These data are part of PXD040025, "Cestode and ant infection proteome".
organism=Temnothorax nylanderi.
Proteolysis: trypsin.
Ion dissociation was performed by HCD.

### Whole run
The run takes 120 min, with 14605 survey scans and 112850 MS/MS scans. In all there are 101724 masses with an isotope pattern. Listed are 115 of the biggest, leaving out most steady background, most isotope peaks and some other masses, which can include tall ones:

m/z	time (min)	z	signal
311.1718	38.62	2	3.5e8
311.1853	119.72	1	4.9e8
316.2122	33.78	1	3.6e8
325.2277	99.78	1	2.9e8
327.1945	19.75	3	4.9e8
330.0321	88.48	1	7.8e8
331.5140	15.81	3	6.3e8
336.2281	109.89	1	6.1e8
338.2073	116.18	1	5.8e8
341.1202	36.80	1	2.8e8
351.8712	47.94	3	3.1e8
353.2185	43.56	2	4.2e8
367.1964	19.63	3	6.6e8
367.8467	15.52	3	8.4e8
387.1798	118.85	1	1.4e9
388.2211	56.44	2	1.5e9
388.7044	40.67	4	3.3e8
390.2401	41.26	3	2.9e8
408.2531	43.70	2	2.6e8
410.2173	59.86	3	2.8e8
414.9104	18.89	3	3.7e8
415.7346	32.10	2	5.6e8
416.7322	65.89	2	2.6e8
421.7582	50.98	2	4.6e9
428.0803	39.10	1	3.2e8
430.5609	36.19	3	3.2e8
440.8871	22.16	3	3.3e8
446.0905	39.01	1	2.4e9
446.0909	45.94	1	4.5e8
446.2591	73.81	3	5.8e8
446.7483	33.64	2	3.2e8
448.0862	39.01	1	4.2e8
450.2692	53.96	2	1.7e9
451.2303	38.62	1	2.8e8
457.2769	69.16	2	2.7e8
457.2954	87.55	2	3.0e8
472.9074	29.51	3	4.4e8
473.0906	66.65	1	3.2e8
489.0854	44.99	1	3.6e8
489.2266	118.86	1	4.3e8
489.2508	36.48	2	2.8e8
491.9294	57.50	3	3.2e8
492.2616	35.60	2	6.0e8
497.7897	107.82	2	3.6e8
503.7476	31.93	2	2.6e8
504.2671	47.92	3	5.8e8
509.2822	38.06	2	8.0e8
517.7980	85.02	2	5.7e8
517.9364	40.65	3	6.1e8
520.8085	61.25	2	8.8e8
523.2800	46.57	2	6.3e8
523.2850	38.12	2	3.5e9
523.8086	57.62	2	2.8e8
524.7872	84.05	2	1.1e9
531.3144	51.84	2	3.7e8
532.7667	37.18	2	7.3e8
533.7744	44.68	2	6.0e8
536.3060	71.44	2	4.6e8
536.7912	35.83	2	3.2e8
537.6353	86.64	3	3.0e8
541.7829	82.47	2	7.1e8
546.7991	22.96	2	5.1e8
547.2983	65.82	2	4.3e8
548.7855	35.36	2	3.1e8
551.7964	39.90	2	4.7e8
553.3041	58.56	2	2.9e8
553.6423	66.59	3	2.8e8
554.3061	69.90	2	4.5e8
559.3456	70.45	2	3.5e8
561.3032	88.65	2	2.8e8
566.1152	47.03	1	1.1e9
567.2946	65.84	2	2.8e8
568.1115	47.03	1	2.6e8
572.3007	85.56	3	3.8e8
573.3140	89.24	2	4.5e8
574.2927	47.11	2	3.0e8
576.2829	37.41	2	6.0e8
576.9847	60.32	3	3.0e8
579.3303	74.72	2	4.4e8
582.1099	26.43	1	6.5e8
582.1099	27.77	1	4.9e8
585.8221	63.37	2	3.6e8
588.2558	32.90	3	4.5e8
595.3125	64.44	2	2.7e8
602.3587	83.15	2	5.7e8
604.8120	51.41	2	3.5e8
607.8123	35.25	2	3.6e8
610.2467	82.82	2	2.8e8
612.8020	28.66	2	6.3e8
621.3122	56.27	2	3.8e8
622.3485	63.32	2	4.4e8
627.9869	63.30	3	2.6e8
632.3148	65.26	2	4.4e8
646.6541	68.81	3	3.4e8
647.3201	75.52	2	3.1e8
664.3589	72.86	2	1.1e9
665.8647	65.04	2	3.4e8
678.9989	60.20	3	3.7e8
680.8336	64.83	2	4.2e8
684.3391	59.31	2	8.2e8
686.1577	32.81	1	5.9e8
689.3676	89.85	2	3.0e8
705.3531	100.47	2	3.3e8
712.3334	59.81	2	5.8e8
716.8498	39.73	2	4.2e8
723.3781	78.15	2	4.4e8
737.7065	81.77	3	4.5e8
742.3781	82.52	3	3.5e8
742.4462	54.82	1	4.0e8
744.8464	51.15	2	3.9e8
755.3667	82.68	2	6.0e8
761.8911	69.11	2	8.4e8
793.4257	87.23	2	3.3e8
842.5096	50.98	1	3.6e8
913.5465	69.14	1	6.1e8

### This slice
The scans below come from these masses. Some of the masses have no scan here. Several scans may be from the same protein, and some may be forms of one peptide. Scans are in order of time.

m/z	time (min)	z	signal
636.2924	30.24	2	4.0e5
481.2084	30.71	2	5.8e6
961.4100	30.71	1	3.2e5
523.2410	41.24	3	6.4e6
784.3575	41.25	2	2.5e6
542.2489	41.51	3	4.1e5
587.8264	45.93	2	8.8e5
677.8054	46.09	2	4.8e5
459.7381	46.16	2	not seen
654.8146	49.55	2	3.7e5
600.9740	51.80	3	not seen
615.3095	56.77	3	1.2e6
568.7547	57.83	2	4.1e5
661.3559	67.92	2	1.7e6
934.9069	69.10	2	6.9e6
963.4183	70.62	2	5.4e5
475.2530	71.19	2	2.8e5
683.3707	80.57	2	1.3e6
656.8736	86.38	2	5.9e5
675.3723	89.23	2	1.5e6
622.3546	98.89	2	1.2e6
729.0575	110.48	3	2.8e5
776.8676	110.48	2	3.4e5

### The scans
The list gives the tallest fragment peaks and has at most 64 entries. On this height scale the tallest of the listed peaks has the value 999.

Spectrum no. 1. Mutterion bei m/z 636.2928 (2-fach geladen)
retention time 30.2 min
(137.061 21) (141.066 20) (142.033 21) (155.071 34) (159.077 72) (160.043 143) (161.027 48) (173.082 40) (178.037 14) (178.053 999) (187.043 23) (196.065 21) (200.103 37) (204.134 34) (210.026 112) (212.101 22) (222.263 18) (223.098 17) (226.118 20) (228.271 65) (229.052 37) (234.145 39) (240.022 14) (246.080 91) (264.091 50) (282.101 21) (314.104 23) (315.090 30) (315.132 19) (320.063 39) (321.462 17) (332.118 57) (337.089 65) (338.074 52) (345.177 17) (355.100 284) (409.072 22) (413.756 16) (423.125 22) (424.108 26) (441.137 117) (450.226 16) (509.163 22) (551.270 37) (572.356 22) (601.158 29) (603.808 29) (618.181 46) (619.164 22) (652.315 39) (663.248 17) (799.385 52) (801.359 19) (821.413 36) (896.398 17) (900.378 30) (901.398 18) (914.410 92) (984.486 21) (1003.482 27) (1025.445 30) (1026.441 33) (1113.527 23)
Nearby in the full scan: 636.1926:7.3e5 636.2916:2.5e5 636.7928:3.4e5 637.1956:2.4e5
Labelled peaks: 234.145 = y2 +SK; 450.226 = y4 +SE; 551.270 = y5 +T; 652.315 = y6 +T; 799.385 = y7 +F; 914.410 = y8 +D; 1113.527 = y10 +AQ; 159.077 = b2 +AS; 345.177 = y3-H2O; 896.398 = y8-H2O; 1025.445 = y9-NH3; 141.066 = b2-H2O; 212.101 = b3-H2O; 1026.441 = y9-NH3+i
Peptide call: ASAQDFTTSESK
Match probability: 0.90
Source protein: Protein SDA1 homolog (DBV15_02667, A0A4S2K8V0, Temnothorax longispinosus)

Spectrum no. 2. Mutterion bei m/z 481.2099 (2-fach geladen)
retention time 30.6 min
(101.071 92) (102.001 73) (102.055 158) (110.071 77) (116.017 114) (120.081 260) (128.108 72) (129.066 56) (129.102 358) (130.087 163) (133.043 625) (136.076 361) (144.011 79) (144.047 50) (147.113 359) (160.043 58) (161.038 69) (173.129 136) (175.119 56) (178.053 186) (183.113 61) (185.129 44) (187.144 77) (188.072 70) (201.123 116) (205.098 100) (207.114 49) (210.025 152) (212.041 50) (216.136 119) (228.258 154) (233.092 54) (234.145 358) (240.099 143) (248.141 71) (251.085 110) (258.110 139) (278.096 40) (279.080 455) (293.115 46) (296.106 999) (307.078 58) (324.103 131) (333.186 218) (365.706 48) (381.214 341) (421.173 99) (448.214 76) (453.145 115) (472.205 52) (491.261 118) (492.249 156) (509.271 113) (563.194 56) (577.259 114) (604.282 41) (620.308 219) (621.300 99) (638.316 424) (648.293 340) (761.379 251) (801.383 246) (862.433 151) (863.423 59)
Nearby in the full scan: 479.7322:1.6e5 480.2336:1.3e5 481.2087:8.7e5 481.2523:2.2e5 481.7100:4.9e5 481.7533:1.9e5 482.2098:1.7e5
Labelled peaks: 147.113 = y1 +K; 234.145 = y2 +S; 381.214 = y3 +F; 509.271 = y4 +Q; 638.316 = y5 +E; 801.383 = y6 +Y; 324.103 = b2 +C[+57.0215]Y; 453.145 = b3 +E; 129.102 = y1-H2O; 130.087 = y1-NH3; 216.136 = y2-H2O; 491.261 = y4-H2O; 492.249 = y4-NH3; 620.308 = y5-H2O; 563.194 = b4-H2O; 133.043 = a1; 296.106 = a2; 472.205 = prec-H2O^2; 240.099 = EQ-H2O internal; 258.110 = EQ internal; 293.115 = YE internal; 421.173 = YEQ internal; 101.071 = imm Q; 102.055 = imm E; 120.081 = imm F; 136.076 = imm Y
Peptide call: C[+57.0215]YEQFSK
Match probability: 0.99
Source protein: Staphylococcal nuclease domain-containing protein 1 (DBV15_08045, A0A4S2KHD5, Temnothorax longispinosus)
Likely co-fragmented peptide: VTLAEDGTR, 2+, precursor 481.25. Ions: 175.119 = y1; 201.123 = b2; 333.186 = y3; 448.214 = y4; 577.259 = y5; 648.293 = y6; 761.379 = y7; 862.433 = y8

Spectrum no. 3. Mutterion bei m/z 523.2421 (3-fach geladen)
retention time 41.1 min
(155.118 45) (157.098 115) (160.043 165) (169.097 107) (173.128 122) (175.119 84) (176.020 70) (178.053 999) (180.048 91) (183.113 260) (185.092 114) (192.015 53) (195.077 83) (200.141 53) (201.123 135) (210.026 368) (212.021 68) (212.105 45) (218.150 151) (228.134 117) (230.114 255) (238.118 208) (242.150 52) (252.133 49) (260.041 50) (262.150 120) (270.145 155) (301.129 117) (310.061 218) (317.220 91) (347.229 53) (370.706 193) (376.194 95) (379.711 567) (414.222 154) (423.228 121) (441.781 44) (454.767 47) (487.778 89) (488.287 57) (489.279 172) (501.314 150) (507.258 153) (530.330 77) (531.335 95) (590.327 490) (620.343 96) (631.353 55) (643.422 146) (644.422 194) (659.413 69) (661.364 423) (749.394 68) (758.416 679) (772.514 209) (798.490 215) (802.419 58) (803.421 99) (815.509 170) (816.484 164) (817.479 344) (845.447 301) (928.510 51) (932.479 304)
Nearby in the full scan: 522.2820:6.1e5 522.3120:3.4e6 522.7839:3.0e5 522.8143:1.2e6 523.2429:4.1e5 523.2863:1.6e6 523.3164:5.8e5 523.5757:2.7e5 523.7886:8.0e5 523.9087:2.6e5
Labelled peaks: 347.229 = y3 +SLK; 507.258 = y4 +C[+57.0215]; 620.343 = y5 +L; 749.394 = y6 +E; 301.129 = b2 +YH
Peptide call: YHTSASGDELC[+57.0215]SLK
Match probability: 0.90
Source protein: Staphylococcal nuclease domain-containing protein 1 (DBV15_08045, A0A4S2KHD5, Temnothorax longispinosus)
Likely co-fragmented peptide: LSSPATLNSR, 2+, precursor 523.29. Ions: 175.119 = y1; 201.123 = b2; 262.150 = y2; 376.194 = y3; 489.279 = y4; 590.327 = y5; 661.364 = y6; 758.416 = y7; 845.447 = y8; 932.479 = y9

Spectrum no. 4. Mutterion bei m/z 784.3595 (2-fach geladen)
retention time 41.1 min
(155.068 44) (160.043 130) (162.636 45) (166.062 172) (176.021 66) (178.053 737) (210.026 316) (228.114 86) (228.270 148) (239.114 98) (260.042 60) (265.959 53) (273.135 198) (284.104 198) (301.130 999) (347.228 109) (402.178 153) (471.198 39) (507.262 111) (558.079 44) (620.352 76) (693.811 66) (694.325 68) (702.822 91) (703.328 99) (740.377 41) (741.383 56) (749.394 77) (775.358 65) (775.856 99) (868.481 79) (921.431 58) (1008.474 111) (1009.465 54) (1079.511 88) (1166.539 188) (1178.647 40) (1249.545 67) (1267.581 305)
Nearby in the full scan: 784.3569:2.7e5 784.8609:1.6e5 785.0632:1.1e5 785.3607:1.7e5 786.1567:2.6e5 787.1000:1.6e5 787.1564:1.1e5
Same neutral mass as scan 3, in a different charge state and at about the same time. The peaks in common include scan 3's b2, y3, y4, y5 and y6.
Labelled peaks: 347.228 = y3 +SLK; 507.262 = y4 +C[+57.0215]; 620.352 = y5 +L; 749.394 = y6 +E; 921.431 = y8 +GD; 1008.474 = y9 +S; 1079.511 = y10 +A; 1166.539 = y11 +S; 1267.581 = y12 +T; 702.822 = y13^2 +H; 301.130 = b2 +YH; 402.178 = b3 +T; 693.811 = y13-H2O^2; 694.325 = y13-NH3^2; 471.198 = b4-H2O; 273.135 = a2; 775.358 = prec-H2O^2; 775.856 = prec-NH3^2; 239.114 = HT internal; 703.328 = y13^2+i
Peptide call: YHTSASGDELC[+57.0215]SLK
Match probability: 0.99
Source protein: Staphylococcal nuclease domain-containing protein 1 (DBV15_08045, A0A4S2KHD5, Temnothorax longispinosus)

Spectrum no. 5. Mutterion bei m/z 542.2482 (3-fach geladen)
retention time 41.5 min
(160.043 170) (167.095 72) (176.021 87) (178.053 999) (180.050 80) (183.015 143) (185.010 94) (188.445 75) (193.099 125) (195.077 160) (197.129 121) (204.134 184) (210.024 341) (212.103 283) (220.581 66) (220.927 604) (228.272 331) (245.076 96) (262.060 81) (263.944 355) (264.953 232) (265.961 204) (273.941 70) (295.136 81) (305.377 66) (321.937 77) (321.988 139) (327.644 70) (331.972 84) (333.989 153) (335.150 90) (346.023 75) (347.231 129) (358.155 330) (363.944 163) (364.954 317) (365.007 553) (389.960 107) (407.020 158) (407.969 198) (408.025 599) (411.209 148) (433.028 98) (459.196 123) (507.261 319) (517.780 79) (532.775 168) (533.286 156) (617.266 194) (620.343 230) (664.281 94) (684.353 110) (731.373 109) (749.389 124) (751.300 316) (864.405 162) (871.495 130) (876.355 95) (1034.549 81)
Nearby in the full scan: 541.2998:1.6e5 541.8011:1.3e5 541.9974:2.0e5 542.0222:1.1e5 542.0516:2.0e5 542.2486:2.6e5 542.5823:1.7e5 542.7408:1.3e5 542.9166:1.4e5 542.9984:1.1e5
Labelled peaks: 347.231 = y3 +SLK; 507.261 = y4 +C[+57.0215]; 620.343 = y5 +L; 749.389 = y6 +E; 864.405 = y7 +D; 358.155 = b2 +[+57.0215]-YH; 459.196 = b3 +T; 617.266 = b5 +SA; 876.355 = b8 +SGD; 731.373 = y6-H2O; 193.099 = a1
Peptide call: [+57.0215]-YHTSASGDELC[+57.0215]SLK
Match probability: 0.45
Not ruled out: YH[+57.0215]TSASGDELC[+57.0215]SLK [0.30]
The peaks do not settle the modification site.
Source protein: Staphylococcal nuclease domain-containing protein 1 (DBV15_08045, A0A4S2KHD5, Temnothorax longispinosus), if the peptide is right

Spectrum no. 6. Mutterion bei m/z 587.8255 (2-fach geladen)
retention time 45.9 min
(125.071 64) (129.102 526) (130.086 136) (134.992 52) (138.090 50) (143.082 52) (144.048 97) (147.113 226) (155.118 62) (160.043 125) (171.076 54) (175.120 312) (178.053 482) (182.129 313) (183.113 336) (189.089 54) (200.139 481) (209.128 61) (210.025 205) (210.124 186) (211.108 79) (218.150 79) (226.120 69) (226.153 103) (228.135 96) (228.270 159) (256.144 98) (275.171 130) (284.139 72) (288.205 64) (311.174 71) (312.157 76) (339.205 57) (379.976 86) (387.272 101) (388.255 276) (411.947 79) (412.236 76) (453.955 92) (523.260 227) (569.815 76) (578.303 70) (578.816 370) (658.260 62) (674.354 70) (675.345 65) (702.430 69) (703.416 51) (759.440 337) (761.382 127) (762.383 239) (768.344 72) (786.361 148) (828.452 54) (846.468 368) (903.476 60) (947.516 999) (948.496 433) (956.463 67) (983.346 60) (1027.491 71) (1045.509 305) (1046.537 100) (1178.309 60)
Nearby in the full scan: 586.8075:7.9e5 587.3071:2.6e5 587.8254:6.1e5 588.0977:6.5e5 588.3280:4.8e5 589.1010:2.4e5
Labelled peaks: 175.120 = y1 +R; 288.205 = y2 +I; 387.272 = y3 +V; 759.440 = y7; 846.468 = y8 +S; 947.516 = y9 +T; 228.135 = b2 +QV; 828.452 = y8-H2O; 210.124 = b2-H2O; 211.108 = b2-NH3; 311.174 = b3-H2O; 312.157 = b3-NH3; 200.139 = a2; 578.816 = prec-H2O^2
Peptide call: QVTSGDTVVIR
Match probability: 0.99
Source protein: a variant or close relative of Staphylococcal nuclease domain-containing protein 1 (DBV15_08045, A0A4S2KHD5, Temnothorax longispinosus)

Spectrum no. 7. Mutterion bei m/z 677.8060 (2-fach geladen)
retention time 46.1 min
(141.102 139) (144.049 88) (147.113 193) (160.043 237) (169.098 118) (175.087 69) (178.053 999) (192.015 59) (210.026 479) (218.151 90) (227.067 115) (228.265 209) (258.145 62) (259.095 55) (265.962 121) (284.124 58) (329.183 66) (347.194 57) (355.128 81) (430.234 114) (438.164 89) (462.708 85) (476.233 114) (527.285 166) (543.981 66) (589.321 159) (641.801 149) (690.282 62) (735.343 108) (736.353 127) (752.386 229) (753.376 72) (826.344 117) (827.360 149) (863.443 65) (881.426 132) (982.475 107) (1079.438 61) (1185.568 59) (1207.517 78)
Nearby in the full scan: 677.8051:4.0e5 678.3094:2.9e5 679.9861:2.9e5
Labelled peaks: 147.113 = y1 +K; 218.151 = y2 +A; 347.194 = y3 +E; 476.233 = y4 +E; 589.321 = y5 +L; 752.386 = y6 +Y; 881.426 = y7 +E; 982.475 = y8 +T; 329.183 = y3-H2O; 227.067 = b2-H2O; 355.128 = b3-H2O
Peptide call: EDQTEYLEEAK
Match probability: 0.99
Source protein: Staphylococcal nuclease domain-containing protein 1 (DBV15_08045, A0A4S2KHD5, Temnothorax longispinosus)

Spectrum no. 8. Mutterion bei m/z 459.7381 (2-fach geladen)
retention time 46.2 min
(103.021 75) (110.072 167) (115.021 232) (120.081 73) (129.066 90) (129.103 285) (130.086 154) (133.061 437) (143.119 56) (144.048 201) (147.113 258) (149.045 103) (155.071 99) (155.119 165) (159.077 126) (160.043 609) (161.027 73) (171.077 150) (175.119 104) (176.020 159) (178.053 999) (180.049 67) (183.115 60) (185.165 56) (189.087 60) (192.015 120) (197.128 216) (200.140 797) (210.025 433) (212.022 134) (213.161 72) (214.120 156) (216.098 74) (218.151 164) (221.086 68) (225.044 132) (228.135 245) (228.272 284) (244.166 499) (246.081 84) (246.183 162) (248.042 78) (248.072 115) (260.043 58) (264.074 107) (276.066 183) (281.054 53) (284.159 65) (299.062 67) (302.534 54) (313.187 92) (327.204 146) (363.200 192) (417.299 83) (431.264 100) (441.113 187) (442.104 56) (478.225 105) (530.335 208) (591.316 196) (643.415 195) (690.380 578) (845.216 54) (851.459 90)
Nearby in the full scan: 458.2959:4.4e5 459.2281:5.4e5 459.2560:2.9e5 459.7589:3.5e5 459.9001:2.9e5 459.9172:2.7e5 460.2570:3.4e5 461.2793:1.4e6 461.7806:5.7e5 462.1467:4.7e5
Labelled peaks: 147.113 = y1 +K; 218.151 = y2 +A; 431.264 = y4 +NV; 530.335 = y5 +V; 643.415 = y6 +L; 276.066 = b2 +DC[+57.0215]; 129.103 = y1-H2O; 130.086 = y1-NH3; 200.140 = y2-H2O; 248.072 = a2
Peptide call: DC[+57.0215]LVNVAK
Match probability: 0.85
Source protein: Protein SDA1 homolog (DBV15_02667, A0A4S2K8V0, Temnothorax longispinosus)

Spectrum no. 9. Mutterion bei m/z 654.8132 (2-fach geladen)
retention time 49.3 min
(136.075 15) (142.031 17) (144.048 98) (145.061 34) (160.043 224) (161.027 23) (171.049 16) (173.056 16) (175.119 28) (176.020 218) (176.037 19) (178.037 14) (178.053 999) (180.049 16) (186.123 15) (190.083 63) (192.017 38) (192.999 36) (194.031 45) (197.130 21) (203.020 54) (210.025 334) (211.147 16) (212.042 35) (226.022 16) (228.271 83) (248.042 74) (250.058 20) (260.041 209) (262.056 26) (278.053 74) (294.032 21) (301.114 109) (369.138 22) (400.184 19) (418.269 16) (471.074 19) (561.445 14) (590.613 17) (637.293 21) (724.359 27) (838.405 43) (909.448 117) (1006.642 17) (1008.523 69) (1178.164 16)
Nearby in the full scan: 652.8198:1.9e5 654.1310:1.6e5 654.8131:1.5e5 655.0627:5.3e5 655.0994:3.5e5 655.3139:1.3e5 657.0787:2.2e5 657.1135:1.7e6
Labelled peaks: 175.119 = y1 +R; 724.359 = y6; 838.405 = y7 +N; 909.448 = y8 +A; 173.056 = b1 +[+43.0058]-E; 301.114 = b2 +Q; 400.184 = b3 +V; 145.061 = a1
Peptide call: [+43.0058]-EQVANSSFVER
Match probability: 0.40
Source protein: Staphylococcal nuclease domain-containing protein 1 (DBV15_08045, A0A4S2KHD5, Temnothorax longispinosus), if the peptide is right

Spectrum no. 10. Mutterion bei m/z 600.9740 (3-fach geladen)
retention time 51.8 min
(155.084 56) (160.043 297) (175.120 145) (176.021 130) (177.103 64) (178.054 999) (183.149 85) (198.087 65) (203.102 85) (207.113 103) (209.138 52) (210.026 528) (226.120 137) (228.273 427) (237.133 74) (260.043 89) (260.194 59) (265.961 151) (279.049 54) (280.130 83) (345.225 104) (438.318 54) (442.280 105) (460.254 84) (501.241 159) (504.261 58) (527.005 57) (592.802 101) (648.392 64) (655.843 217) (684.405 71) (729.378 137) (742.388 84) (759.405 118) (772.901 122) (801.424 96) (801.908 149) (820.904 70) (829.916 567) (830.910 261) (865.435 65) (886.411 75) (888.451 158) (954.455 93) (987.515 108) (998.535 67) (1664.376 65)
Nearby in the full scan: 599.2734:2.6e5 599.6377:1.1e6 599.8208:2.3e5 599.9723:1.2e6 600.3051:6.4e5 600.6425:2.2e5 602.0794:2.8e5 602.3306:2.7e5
Labelled peaks: 175.120 = y1 +R; 345.225 = y3 +IG; 442.280 = y4 +P; 742.388 = y7 +NGE; 954.455 = y9 +PD; 655.843 = y12^2 +TVR; 729.378 = y13^2 +F; 772.901 = y14^2 +S; 829.916 = y16^2 +GG; 865.435 = y17^2 +A; 820.904 = y16-H2O^2
Peptide call: AAGGSFTVRPDNGEPIGR
Match probability: 0.99
Source protein: Staphylococcal nuclease domain-containing protein 1 (DBV15_08045, A0A4S2KHD5, Temnothorax longispinosus)

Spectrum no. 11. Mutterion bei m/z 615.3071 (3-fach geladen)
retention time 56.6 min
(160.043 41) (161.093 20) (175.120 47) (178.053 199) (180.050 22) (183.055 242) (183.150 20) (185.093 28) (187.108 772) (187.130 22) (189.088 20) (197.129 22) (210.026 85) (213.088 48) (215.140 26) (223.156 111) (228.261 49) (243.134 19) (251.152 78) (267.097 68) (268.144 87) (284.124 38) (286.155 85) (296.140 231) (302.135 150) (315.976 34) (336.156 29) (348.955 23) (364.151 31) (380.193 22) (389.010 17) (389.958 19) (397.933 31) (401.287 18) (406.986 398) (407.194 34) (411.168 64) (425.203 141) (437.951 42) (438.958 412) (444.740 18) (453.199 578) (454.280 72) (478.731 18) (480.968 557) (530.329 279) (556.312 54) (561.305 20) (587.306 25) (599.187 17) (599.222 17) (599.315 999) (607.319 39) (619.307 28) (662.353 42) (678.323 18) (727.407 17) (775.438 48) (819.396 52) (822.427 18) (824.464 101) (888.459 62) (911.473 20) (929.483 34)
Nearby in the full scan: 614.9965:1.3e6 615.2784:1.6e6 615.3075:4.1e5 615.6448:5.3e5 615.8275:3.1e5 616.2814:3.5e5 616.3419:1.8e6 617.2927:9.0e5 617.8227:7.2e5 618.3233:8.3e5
Labelled peaks: 175.120 = y1 +R; 678.323 = y5; 888.459 = y7 +PI; 444.740 = y7^2; 619.307 = y10^2 +PDH; 251.152 = b2 +HL; 380.193 = b3 +E; 607.319 = b5 +IN; 819.396 = b7 +PD; 478.731 = b8^2 +H; 727.407 = y6-CH4SO; 824.464 = y7-CH4SO; 587.306 = y10-CH4SO^2; 223.156 = a2
Peptide call: HLEINPDHPIM[+15.9949]ENLR
Match probability: 0.90
Source protein: Staphylococcal nuclease domain-containing protein 1 (DBV15_08045, A0A4S2KHD5, Temnothorax longispinosus)

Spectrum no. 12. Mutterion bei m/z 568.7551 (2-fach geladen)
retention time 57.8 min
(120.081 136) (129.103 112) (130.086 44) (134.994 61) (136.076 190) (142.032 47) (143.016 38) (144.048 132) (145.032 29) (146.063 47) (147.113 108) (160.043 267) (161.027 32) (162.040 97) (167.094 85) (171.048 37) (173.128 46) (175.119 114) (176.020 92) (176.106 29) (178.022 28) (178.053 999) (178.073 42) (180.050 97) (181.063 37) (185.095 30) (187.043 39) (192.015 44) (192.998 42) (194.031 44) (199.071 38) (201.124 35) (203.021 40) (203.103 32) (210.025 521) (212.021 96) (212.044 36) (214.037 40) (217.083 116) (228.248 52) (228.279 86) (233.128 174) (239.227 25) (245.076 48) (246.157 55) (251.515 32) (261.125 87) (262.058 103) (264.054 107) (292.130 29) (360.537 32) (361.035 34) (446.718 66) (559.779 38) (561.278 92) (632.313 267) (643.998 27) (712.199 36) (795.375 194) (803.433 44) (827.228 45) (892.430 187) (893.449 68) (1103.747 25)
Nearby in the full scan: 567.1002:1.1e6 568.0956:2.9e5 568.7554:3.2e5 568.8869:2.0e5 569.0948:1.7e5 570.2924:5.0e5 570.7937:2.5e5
Labelled peaks: 175.119 = y1 +R; 246.157 = y2 +A; 561.278 = y4 +WE; 632.313 = y5 +A; 795.375 = y6 +Y; 892.430 = y7 +P; 446.718 = y7^2; 245.076 = b2 +DE; 217.083 = a2; 136.076 = imm Y
Peptide call: DEPYAWEAR
Match probability: 0.99
Source protein: Staphylococcal nuclease domain-containing protein 1 (DBV15_08045, A0A4S2KHD5, Temnothorax longispinosus)

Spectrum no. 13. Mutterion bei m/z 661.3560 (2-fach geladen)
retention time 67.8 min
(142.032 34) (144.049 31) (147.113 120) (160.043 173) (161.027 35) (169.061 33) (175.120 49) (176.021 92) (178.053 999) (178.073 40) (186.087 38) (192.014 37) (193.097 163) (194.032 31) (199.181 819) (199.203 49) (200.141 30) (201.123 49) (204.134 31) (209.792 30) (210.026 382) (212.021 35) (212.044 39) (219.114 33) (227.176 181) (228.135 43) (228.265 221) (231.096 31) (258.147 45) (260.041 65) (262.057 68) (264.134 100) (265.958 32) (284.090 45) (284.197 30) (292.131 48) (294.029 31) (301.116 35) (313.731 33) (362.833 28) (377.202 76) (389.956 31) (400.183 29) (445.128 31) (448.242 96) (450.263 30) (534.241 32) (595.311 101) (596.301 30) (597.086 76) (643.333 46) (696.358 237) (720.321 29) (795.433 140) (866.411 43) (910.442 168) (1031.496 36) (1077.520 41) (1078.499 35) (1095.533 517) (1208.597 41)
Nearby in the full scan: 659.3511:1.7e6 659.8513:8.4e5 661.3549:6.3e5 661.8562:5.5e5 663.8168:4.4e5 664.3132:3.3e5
Labelled peaks: 147.113 = y1 +K; 377.202 = y3 +TE; 448.242 = y4 +A; 595.311 = y5 +F; 696.358 = y6 +T; 795.433 = y7 +V; 1095.533 = y10 +GQD; 227.176 = b2 +LI; 284.197 = b3 +G; 258.147 = y2-H2O; 1077.520 = y10-H2O; 1078.499 = y10-NH3; 596.301 = y11-NH3^2; 199.181 = a2; 186.087 = GQ internal; 201.123 = VT internal; 219.114 = FA internal; 231.096 = TE internal; 301.116 = GQD internal; 400.183 = GQDV internal
Peptide call: LIGQDVTFATEK
Match probability: 0.99
Source protein: Staphylococcal nuclease domain-containing protein 1 (DBV15_08045, A0A4S2KHD5, Temnothorax longispinosus)

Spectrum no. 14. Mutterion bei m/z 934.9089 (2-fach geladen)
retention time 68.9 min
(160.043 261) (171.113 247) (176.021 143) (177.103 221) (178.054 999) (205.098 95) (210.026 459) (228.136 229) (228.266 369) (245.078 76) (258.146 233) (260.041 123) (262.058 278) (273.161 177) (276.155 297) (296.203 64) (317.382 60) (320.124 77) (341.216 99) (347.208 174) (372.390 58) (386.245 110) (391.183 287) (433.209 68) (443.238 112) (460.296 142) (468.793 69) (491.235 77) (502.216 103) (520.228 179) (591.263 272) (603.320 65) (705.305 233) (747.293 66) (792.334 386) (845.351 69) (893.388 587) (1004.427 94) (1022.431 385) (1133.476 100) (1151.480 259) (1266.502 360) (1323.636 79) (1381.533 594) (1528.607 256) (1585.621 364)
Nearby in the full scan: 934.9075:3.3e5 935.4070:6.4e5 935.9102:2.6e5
Labelled peaks: 276.155 = y2 +EK; 391.183 = y3 +D; 520.228 = y4 +E; 591.263 = y5 +A; 705.305 = y6 +N; 792.334 = y7 +S; 893.388 = y8 +T; 1022.431 = y9 +E; 1151.480 = y10 +E; 1266.502 = y11 +D; 1381.533 = y12 +D; 1528.607 = y13 +F; 1585.621 = y14 +G; 171.113 = b2 +LG; 341.216 = b4 +LG; 603.320 = b6 +FD; 258.146 = y2-H2O; 502.216 = y4-H2O; 1004.427 = y9-H2O; 1133.476 = y10-H2O; 177.103 = GF-CO internal; 205.098 = GF internal; 228.136 = GLG internal; 245.078 = DE internal; 320.124 = GFD internal; 433.209 = LGFD internal
Peptide call: LGLGFDDEETSNAEDEK
Match probability: 0.99
Source protein: Staphylococcal nuclease domain-containing protein 1 (DBV15_08045, A0A4S2KHD5, Temnothorax longispinosus)

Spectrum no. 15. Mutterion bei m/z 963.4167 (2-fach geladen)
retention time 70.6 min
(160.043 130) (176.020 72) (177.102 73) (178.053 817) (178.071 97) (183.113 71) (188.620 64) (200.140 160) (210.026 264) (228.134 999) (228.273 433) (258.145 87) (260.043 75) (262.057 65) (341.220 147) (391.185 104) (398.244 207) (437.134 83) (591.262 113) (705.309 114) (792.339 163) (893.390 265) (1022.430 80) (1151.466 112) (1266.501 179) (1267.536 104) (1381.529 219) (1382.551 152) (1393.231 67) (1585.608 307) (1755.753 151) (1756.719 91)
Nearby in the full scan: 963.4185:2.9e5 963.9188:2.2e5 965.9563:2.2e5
Compared with scan 14, this peptide measures about 57.02 Da heavier. The peaks in common include scan 14's y6, y7, y8, y9, y10, y11, y12 and y14. Moved by the same mass: that scan's b2 to 228.134.
Labelled peaks: 391.185 = y3 +DEK; 591.262 = y5 +AE; 705.309 = y6 +N; 792.339 = y7 +S; 893.390 = y8 +T; 1022.430 = y9 +E; 1151.466 = y10 +E; 1266.501 = y11 +D; 1381.529 = y12 +D; 1585.608 = y14 +GF; 1755.753 = y16 +GL; 228.134 = b2 +[+57.0215]-LG; 341.220 = b3 +L; 398.244 = b4 +G; 258.145 = y2-H2O; 200.140 = a2
Peptide call: [+57.0215]-LGLGFDDEETSNAEDEK
Match probability: 0.85
Source protein: Staphylococcal nuclease domain-containing protein 1 (DBV15_08045, A0A4S2KHD5, Temnothorax longispinosus)

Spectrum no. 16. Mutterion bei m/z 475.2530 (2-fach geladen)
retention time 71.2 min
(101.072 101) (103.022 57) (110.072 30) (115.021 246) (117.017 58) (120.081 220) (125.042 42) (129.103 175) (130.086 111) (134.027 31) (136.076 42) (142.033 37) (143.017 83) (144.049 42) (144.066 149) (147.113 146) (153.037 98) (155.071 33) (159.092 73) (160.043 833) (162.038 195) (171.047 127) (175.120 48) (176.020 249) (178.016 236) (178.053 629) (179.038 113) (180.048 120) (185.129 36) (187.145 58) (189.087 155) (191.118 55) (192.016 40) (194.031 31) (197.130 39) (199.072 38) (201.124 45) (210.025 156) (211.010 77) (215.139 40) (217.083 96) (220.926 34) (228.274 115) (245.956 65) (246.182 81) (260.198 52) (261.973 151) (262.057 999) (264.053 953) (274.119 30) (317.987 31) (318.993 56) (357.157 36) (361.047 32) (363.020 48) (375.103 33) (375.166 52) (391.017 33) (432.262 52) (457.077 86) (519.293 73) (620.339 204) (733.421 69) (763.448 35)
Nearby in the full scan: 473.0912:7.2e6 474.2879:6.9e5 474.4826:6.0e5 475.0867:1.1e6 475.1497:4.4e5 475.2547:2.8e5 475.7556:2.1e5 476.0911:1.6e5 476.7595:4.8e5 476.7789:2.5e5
Labelled peaks: no ion series assigned
Peptide call: none found

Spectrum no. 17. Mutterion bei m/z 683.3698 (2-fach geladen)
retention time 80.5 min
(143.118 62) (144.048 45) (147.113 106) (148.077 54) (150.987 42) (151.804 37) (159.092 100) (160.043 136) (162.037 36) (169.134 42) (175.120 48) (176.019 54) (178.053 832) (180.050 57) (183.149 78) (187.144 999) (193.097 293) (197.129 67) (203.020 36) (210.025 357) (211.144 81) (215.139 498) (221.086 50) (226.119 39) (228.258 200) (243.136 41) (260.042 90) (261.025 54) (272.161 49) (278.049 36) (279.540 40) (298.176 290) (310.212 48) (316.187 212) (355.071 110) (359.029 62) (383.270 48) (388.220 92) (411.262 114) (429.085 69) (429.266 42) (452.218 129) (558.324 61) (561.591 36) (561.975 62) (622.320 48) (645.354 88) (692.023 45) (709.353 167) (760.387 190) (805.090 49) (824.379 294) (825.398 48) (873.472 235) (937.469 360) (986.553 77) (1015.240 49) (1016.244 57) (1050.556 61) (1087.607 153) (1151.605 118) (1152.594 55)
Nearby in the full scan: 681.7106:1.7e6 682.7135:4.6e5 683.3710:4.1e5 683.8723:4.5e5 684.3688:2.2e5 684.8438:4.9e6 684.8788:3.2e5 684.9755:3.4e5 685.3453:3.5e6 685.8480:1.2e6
Labelled peaks: 147.113 = y1 +K; 452.218 = y4 +GM[+15.9949]T; 622.320 = y6 +GI; 709.353 = y7 +S; 824.379 = y8 +D; 937.469 = y9 +L; 1050.556 = y10 +I; 1151.605 = y11 +T; 215.139 = b2 +TL; 316.187 = b3 +T; 429.266 = b4 +I; 388.220 = y4-CH4SO; 558.324 = y6-CH4SO; 645.354 = y7-CH4SO; 760.387 = y8-CH4SO; 873.472 = y9-CH4SO; 986.553 = y10-CH4SO; 1087.607 = y11-CH4SO; 197.129 = b2-H2O; 298.176 = b3-H2O; 411.262 = b4-H2O; 187.144 = a2
Peptide call: TLTILDSGIGM[+15.9949]TK
Match probability: 0.99
Source protein: Staphylococcal nuclease domain-containing protein 1 (DBV15_08045, A0A4S2KHD5, Temnothorax longispinosus)

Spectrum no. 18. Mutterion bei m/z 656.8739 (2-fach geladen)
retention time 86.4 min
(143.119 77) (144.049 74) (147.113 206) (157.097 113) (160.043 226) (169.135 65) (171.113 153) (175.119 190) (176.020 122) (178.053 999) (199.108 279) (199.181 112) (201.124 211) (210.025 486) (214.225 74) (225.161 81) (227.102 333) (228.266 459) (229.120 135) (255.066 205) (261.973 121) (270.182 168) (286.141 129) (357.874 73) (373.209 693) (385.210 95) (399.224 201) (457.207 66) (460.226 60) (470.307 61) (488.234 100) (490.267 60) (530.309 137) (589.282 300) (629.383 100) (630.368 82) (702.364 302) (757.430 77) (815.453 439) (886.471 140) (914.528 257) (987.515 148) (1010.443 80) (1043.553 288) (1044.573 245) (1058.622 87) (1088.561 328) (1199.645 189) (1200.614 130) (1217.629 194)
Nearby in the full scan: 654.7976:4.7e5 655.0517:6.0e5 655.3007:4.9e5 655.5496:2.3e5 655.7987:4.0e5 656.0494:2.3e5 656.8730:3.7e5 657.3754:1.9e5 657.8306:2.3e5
Labelled peaks: 147.113 = y1 +K; 373.209 = y3 +PE; 488.234 = y4 +D; 589.282 = y5 +T; 702.364 = y6 +I; 815.453 = y7 +L; 914.528 = y8 +V; 1043.553 = y9 +E; 1199.645 = y11 +GV; 171.113 = b2 +LG; 270.182 = b3 +V; 399.224 = b4 +E; 143.119 = a2; 286.141 = GVE internal; 385.210 = GVEV internal
Peptide call: LGVEVLITDPEK
Match probability: 0.99
Source protein: Protein SDA1 homolog (DBV15_02667, A0A4S2K8V0, Temnothorax longispinosus)

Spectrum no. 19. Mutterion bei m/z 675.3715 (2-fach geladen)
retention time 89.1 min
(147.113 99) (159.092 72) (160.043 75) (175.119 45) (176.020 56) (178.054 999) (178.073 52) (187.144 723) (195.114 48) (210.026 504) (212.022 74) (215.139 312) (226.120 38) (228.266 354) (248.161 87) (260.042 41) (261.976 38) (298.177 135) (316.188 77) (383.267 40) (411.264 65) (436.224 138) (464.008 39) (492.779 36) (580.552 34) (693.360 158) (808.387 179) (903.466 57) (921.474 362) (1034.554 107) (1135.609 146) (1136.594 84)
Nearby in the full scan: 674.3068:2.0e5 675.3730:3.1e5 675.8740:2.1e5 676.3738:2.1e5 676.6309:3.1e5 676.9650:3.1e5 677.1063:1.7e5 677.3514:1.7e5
Compared with scan 17, this peptide measures about 16.00 Da lighter. The peaks in common include scan 17's b2, b3 and y1. Shifted by that mass: scan 17's y4 to 436.224, y7 to 693.360, y8 to 808.387, y9 to 921.474, y10 to 1034.554.
Labelled peaks: 147.113 = y1 +K; 248.161 = y2 +T; 436.224 = y4 +GM; 693.360 = y7 +SGI; 808.387 = y8 +D; 921.474 = y9 +L; 1034.554 = y10 +I; 1135.609 = y11 +T; 215.139 = b2 +TL; 316.188 = b3 +T; 903.466 = y9-H2O; 298.177 = b3-H2O; 411.264 = b4-H2O; 187.144 = a2
Peptide call: TLTILDSGIGMTK
Match probability: 0.99
Source protein: Staphylococcal nuclease domain-containing protein 1 (DBV15_08045, A0A4S2KHD5, Temnothorax longispinosus)

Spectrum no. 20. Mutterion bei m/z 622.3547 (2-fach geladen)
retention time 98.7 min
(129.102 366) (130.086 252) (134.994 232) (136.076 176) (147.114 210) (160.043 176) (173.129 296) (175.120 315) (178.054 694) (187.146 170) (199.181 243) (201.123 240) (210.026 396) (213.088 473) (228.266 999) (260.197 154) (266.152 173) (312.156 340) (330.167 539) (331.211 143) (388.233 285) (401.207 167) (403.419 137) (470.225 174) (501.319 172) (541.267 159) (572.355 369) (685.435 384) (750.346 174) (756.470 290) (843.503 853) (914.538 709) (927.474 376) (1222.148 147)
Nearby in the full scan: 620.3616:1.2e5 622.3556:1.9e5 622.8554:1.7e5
Labelled peaks: 175.120 = y1 +R; 331.211 = y3 +GV; 388.233 = y4 +G; 501.319 = y5 +I; 572.355 = y6 +A; 685.435 = y7 +L; 756.470 = y8 +A; 843.503 = y9 +S; 914.538 = y10 +A; 330.167 = b3 +[+42.0106]-STV; 401.207 = b4 +A; 213.088 = b2-H2O; 312.156 = b3-H2O; 470.225 = b5-H2O; 541.267 = b6-H2O; 173.129 = TV-CO internal; 201.123 = TV internal
Peptide call: [+42.0106]-STVASALAIGGVR
Match probability: 0.99
Source protein: Protein SDA1 homolog (DBV15_02667, A0A4S2K8V0, Temnothorax longispinosus)

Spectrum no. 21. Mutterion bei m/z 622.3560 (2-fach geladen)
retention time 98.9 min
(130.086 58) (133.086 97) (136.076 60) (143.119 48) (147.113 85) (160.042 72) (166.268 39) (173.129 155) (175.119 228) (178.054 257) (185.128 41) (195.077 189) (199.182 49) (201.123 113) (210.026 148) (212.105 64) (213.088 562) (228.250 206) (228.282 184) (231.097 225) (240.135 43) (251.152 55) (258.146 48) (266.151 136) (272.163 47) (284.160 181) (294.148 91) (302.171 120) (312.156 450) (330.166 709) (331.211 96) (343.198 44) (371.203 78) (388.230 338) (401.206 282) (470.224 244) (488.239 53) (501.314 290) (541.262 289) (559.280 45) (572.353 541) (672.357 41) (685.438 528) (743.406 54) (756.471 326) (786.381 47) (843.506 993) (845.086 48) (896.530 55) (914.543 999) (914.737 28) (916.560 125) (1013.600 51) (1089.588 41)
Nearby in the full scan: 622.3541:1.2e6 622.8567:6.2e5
The same precursor as scan 20 and at about the same time. Shared peaks include that scan's y3, y4, y5, y6, y7, y8, y9 and y10.
Labelled peaks: 175.119 = y1 +R; 331.211 = y3 +GV; 388.230 = y4 +G; 501.314 = y5 +I; 572.353 = y6 +A; 685.438 = y7 +L; 756.471 = y8 +A; 843.506 = y9 +S; 914.543 = y10 +A; 1013.600 = y11 +V; 231.097 = b2 +[+42.0106]-ST; 330.166 = b3 +V; 401.206 = b4 +A; 488.239 = b5 +S; 559.280 = b6 +A; 672.357 = b7 +L; 743.406 = b8 +A; 371.203 = y4-NH3; 896.530 = y10-H2O; 213.088 = b2-H2O; 312.156 = b3-H2O; 470.224 = b5-H2O; 541.262 = b6-H2O; 302.171 = a3; 173.129 = TV-CO internal; 185.128 = AL internal; 201.123 = TV internal; 240.135 = VAS-H2O internal; 258.146 = VAS internal; 272.163 = TVA internal; 343.198 = ASAL internal
Peptide call: [+42.0106]-STVASALAIGGVR
Match probability: 0.99
Source protein: Protein SDA1 homolog (DBV15_02667, A0A4S2K8V0, Temnothorax longispinosus)

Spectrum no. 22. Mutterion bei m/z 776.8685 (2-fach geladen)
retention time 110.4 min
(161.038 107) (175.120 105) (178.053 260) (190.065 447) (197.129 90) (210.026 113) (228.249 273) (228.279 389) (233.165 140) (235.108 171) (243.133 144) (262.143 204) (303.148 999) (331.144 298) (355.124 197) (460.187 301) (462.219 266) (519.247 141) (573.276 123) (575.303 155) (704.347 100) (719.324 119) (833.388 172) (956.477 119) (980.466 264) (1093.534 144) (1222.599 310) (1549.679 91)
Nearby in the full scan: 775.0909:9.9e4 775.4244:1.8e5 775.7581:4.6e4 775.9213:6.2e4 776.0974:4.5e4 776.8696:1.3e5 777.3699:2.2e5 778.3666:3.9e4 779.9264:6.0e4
Labelled peaks: 262.143 = y2 +DK; 462.219 = y4 +AE; 575.303 = y5 +L; 704.347 = y6 +E; 833.388 = y7 +E; 980.466 = y8 +F; 1093.534 = y9 +L; 1222.599 = y10 +E; 331.144 = b2 +[+57.0215]-C[+57.0215]L; 460.187 = b3 +E; 573.276 = b4 +L; 190.065 = a1; 303.148 = a2; 243.133 = LE internal; 519.247 = ELFE internal
Peptide call: [+57.0215]-C[+57.0215]LELFEELAEDK
Match probability: 0.65
Source protein: Staphylococcal nuclease domain-containing protein 1 (DBV15_08045, A0A4S2KHD5, Temnothorax longispinosus), if the peptide is right

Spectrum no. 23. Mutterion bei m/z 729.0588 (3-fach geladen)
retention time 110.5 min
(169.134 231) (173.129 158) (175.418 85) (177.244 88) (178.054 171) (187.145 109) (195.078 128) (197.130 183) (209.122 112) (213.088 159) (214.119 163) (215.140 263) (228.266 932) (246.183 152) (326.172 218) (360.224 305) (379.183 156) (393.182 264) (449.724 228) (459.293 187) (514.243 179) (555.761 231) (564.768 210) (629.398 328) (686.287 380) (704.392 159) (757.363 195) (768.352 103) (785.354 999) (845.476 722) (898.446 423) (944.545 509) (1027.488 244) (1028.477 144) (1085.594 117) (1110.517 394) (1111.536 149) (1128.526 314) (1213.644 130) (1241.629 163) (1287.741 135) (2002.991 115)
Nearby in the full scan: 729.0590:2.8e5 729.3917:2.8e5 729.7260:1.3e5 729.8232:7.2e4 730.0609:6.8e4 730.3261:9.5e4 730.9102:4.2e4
Labelled peaks: 246.183 = y2 +VK; 360.224 = y3 +N; 459.293 = y4 +V; 629.398 = y6 +GL; 845.476 = y8 +SE; 944.545 = y9 +V; 1287.741 = y12 +ETL; 686.287 = b6; 785.354 = b7 +V; 393.182 = b7^2; 898.446 = b8 +I; 449.724 = b8^2; 1027.488 = b9 +E; 514.243 = b9^2; 1128.526 = b10 +T; 564.768 = b10^2; 1241.629 = b11 +L; 1110.517 = b10-H2O; 555.761 = b10-H2O^2; 757.363 = a7; 187.145 = TL-CO internal; 197.130 = TL-H2O internal; 214.119 = NV internal; 215.140 = TL internal
Peptide call: DRNGENVIETLVSEGLVNVK
Match probability: 0.90
Source protein: Staphylococcal nuclease domain-containing protein 1 (DBV15_08045, A0A4S2KHD5, Temnothorax longispinosus)

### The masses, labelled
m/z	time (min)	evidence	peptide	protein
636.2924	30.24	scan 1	ASAQDFTTSESK	Protein SDA1 homolog (A0A4S2K8V0)
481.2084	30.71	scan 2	C[+57.0215]YEQFSK	Staphylococcal nuclease domain-containing protein 1 (A0A4S2KHD5)
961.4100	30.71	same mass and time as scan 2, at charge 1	C[+57.0215]YEQFSK	Staphylococcal nuclease domain-containing protein 1 (A0A4S2KHD5)
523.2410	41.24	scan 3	YHTSASGDELC[+57.0215]SLK	Staphylococcal nuclease domain-containing protein 1 (A0A4S2KHD5)
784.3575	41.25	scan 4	YHTSASGDELC[+57.0215]SLK	Staphylococcal nuclease domain-containing protein 1 (A0A4S2KHD5)
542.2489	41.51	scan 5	[+57.0215]-YHTSASGDELC[+57.0215]SLK (only a guess)	Staphylococcal nuclease domain-containing protein 1 (A0A4S2KHD5), if the peptide is right
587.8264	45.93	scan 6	QVTSGDTVVIR	a variant or close relative of Staphylococcal nuclease domain-containing protein 1 (A0A4S2KHD5)
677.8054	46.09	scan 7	EDQTEYLEEAK	Staphylococcal nuclease domain-containing protein 1 (A0A4S2KHD5)
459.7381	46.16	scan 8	DC[+57.0215]LVNVAK	Protein SDA1 homolog (A0A4S2K8V0)
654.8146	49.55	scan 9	[+43.0058]-EQVANSSFVER (only a guess)	Staphylococcal nuclease domain-containing protein 1 (A0A4S2KHD5), if the peptide is right
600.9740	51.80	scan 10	AAGGSFTVRPDNGEPIGR	Staphylococcal nuclease domain-containing protein 1 (A0A4S2KHD5)
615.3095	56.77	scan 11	HLEINPDHPIM[+15.9949]ENLR	Staphylococcal nuclease domain-containing protein 1 (A0A4S2KHD5)
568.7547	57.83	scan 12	DEPYAWEAR	Staphylococcal nuclease domain-containing protein 1 (A0A4S2KHD5)
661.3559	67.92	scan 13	LIGQDVTFATEK	Staphylococcal nuclease domain-containing protein 1 (A0A4S2KHD5)
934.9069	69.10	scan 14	LGLGFDDEETSNAEDEK	Staphylococcal nuclease domain-containing protein 1 (A0A4S2KHD5)
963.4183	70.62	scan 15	[+57.0215]-LGLGFDDEETSNAEDEK	Staphylococcal nuclease domain-containing protein 1 (A0A4S2KHD5)
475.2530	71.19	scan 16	unknown	-
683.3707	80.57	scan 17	TLTILDSGIGM[+15.9949]TK	Staphylococcal nuclease domain-containing protein 1 (A0A4S2KHD5)
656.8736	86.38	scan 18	LGVEVLITDPEK	Protein SDA1 homolog (A0A4S2K8V0)
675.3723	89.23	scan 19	TLTILDSGIGMTK	Staphylococcal nuclease domain-containing protein 1 (A0A4S2KHD5)
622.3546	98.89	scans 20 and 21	[+42.0106]-STVASALAIGGVR	Protein SDA1 homolog (A0A4S2K8V0)
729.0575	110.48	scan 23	DRNGENVIETLVSEGLVNVK	Staphylococcal nuclease domain-containing protein 1 (A0A4S2KHD5)
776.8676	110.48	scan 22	[+57.0215]-C[+57.0215]LELFEELAEDK (uncertain)	Staphylococcal nuclease domain-containing protein 1 (A0A4S2KHD5), if the peptide is right

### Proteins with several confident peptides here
- Scans 1, 8, 18, 20 and 21: 4 peptides of Protein SDA1 homolog (DBV15_02667, A0A4S2K8V0, Temnothorax longispinosus). These scans cover residues 1014-1025, 2151-2163, 2298-2305 and 2400-2411 of its 2801 residues.
- Scans 2, 3, 4, 6, 7, 10, 11, 12, 13, 14, 15, 17, 19 and 23: 11 peptides of Staphylococcal nuclease domain-containing protein 1 (DBV15_08045, A0A4S2KHD5, Temnothorax longispinosus) or of its close relatives. Scans 5, 9 and 22 may belong here too.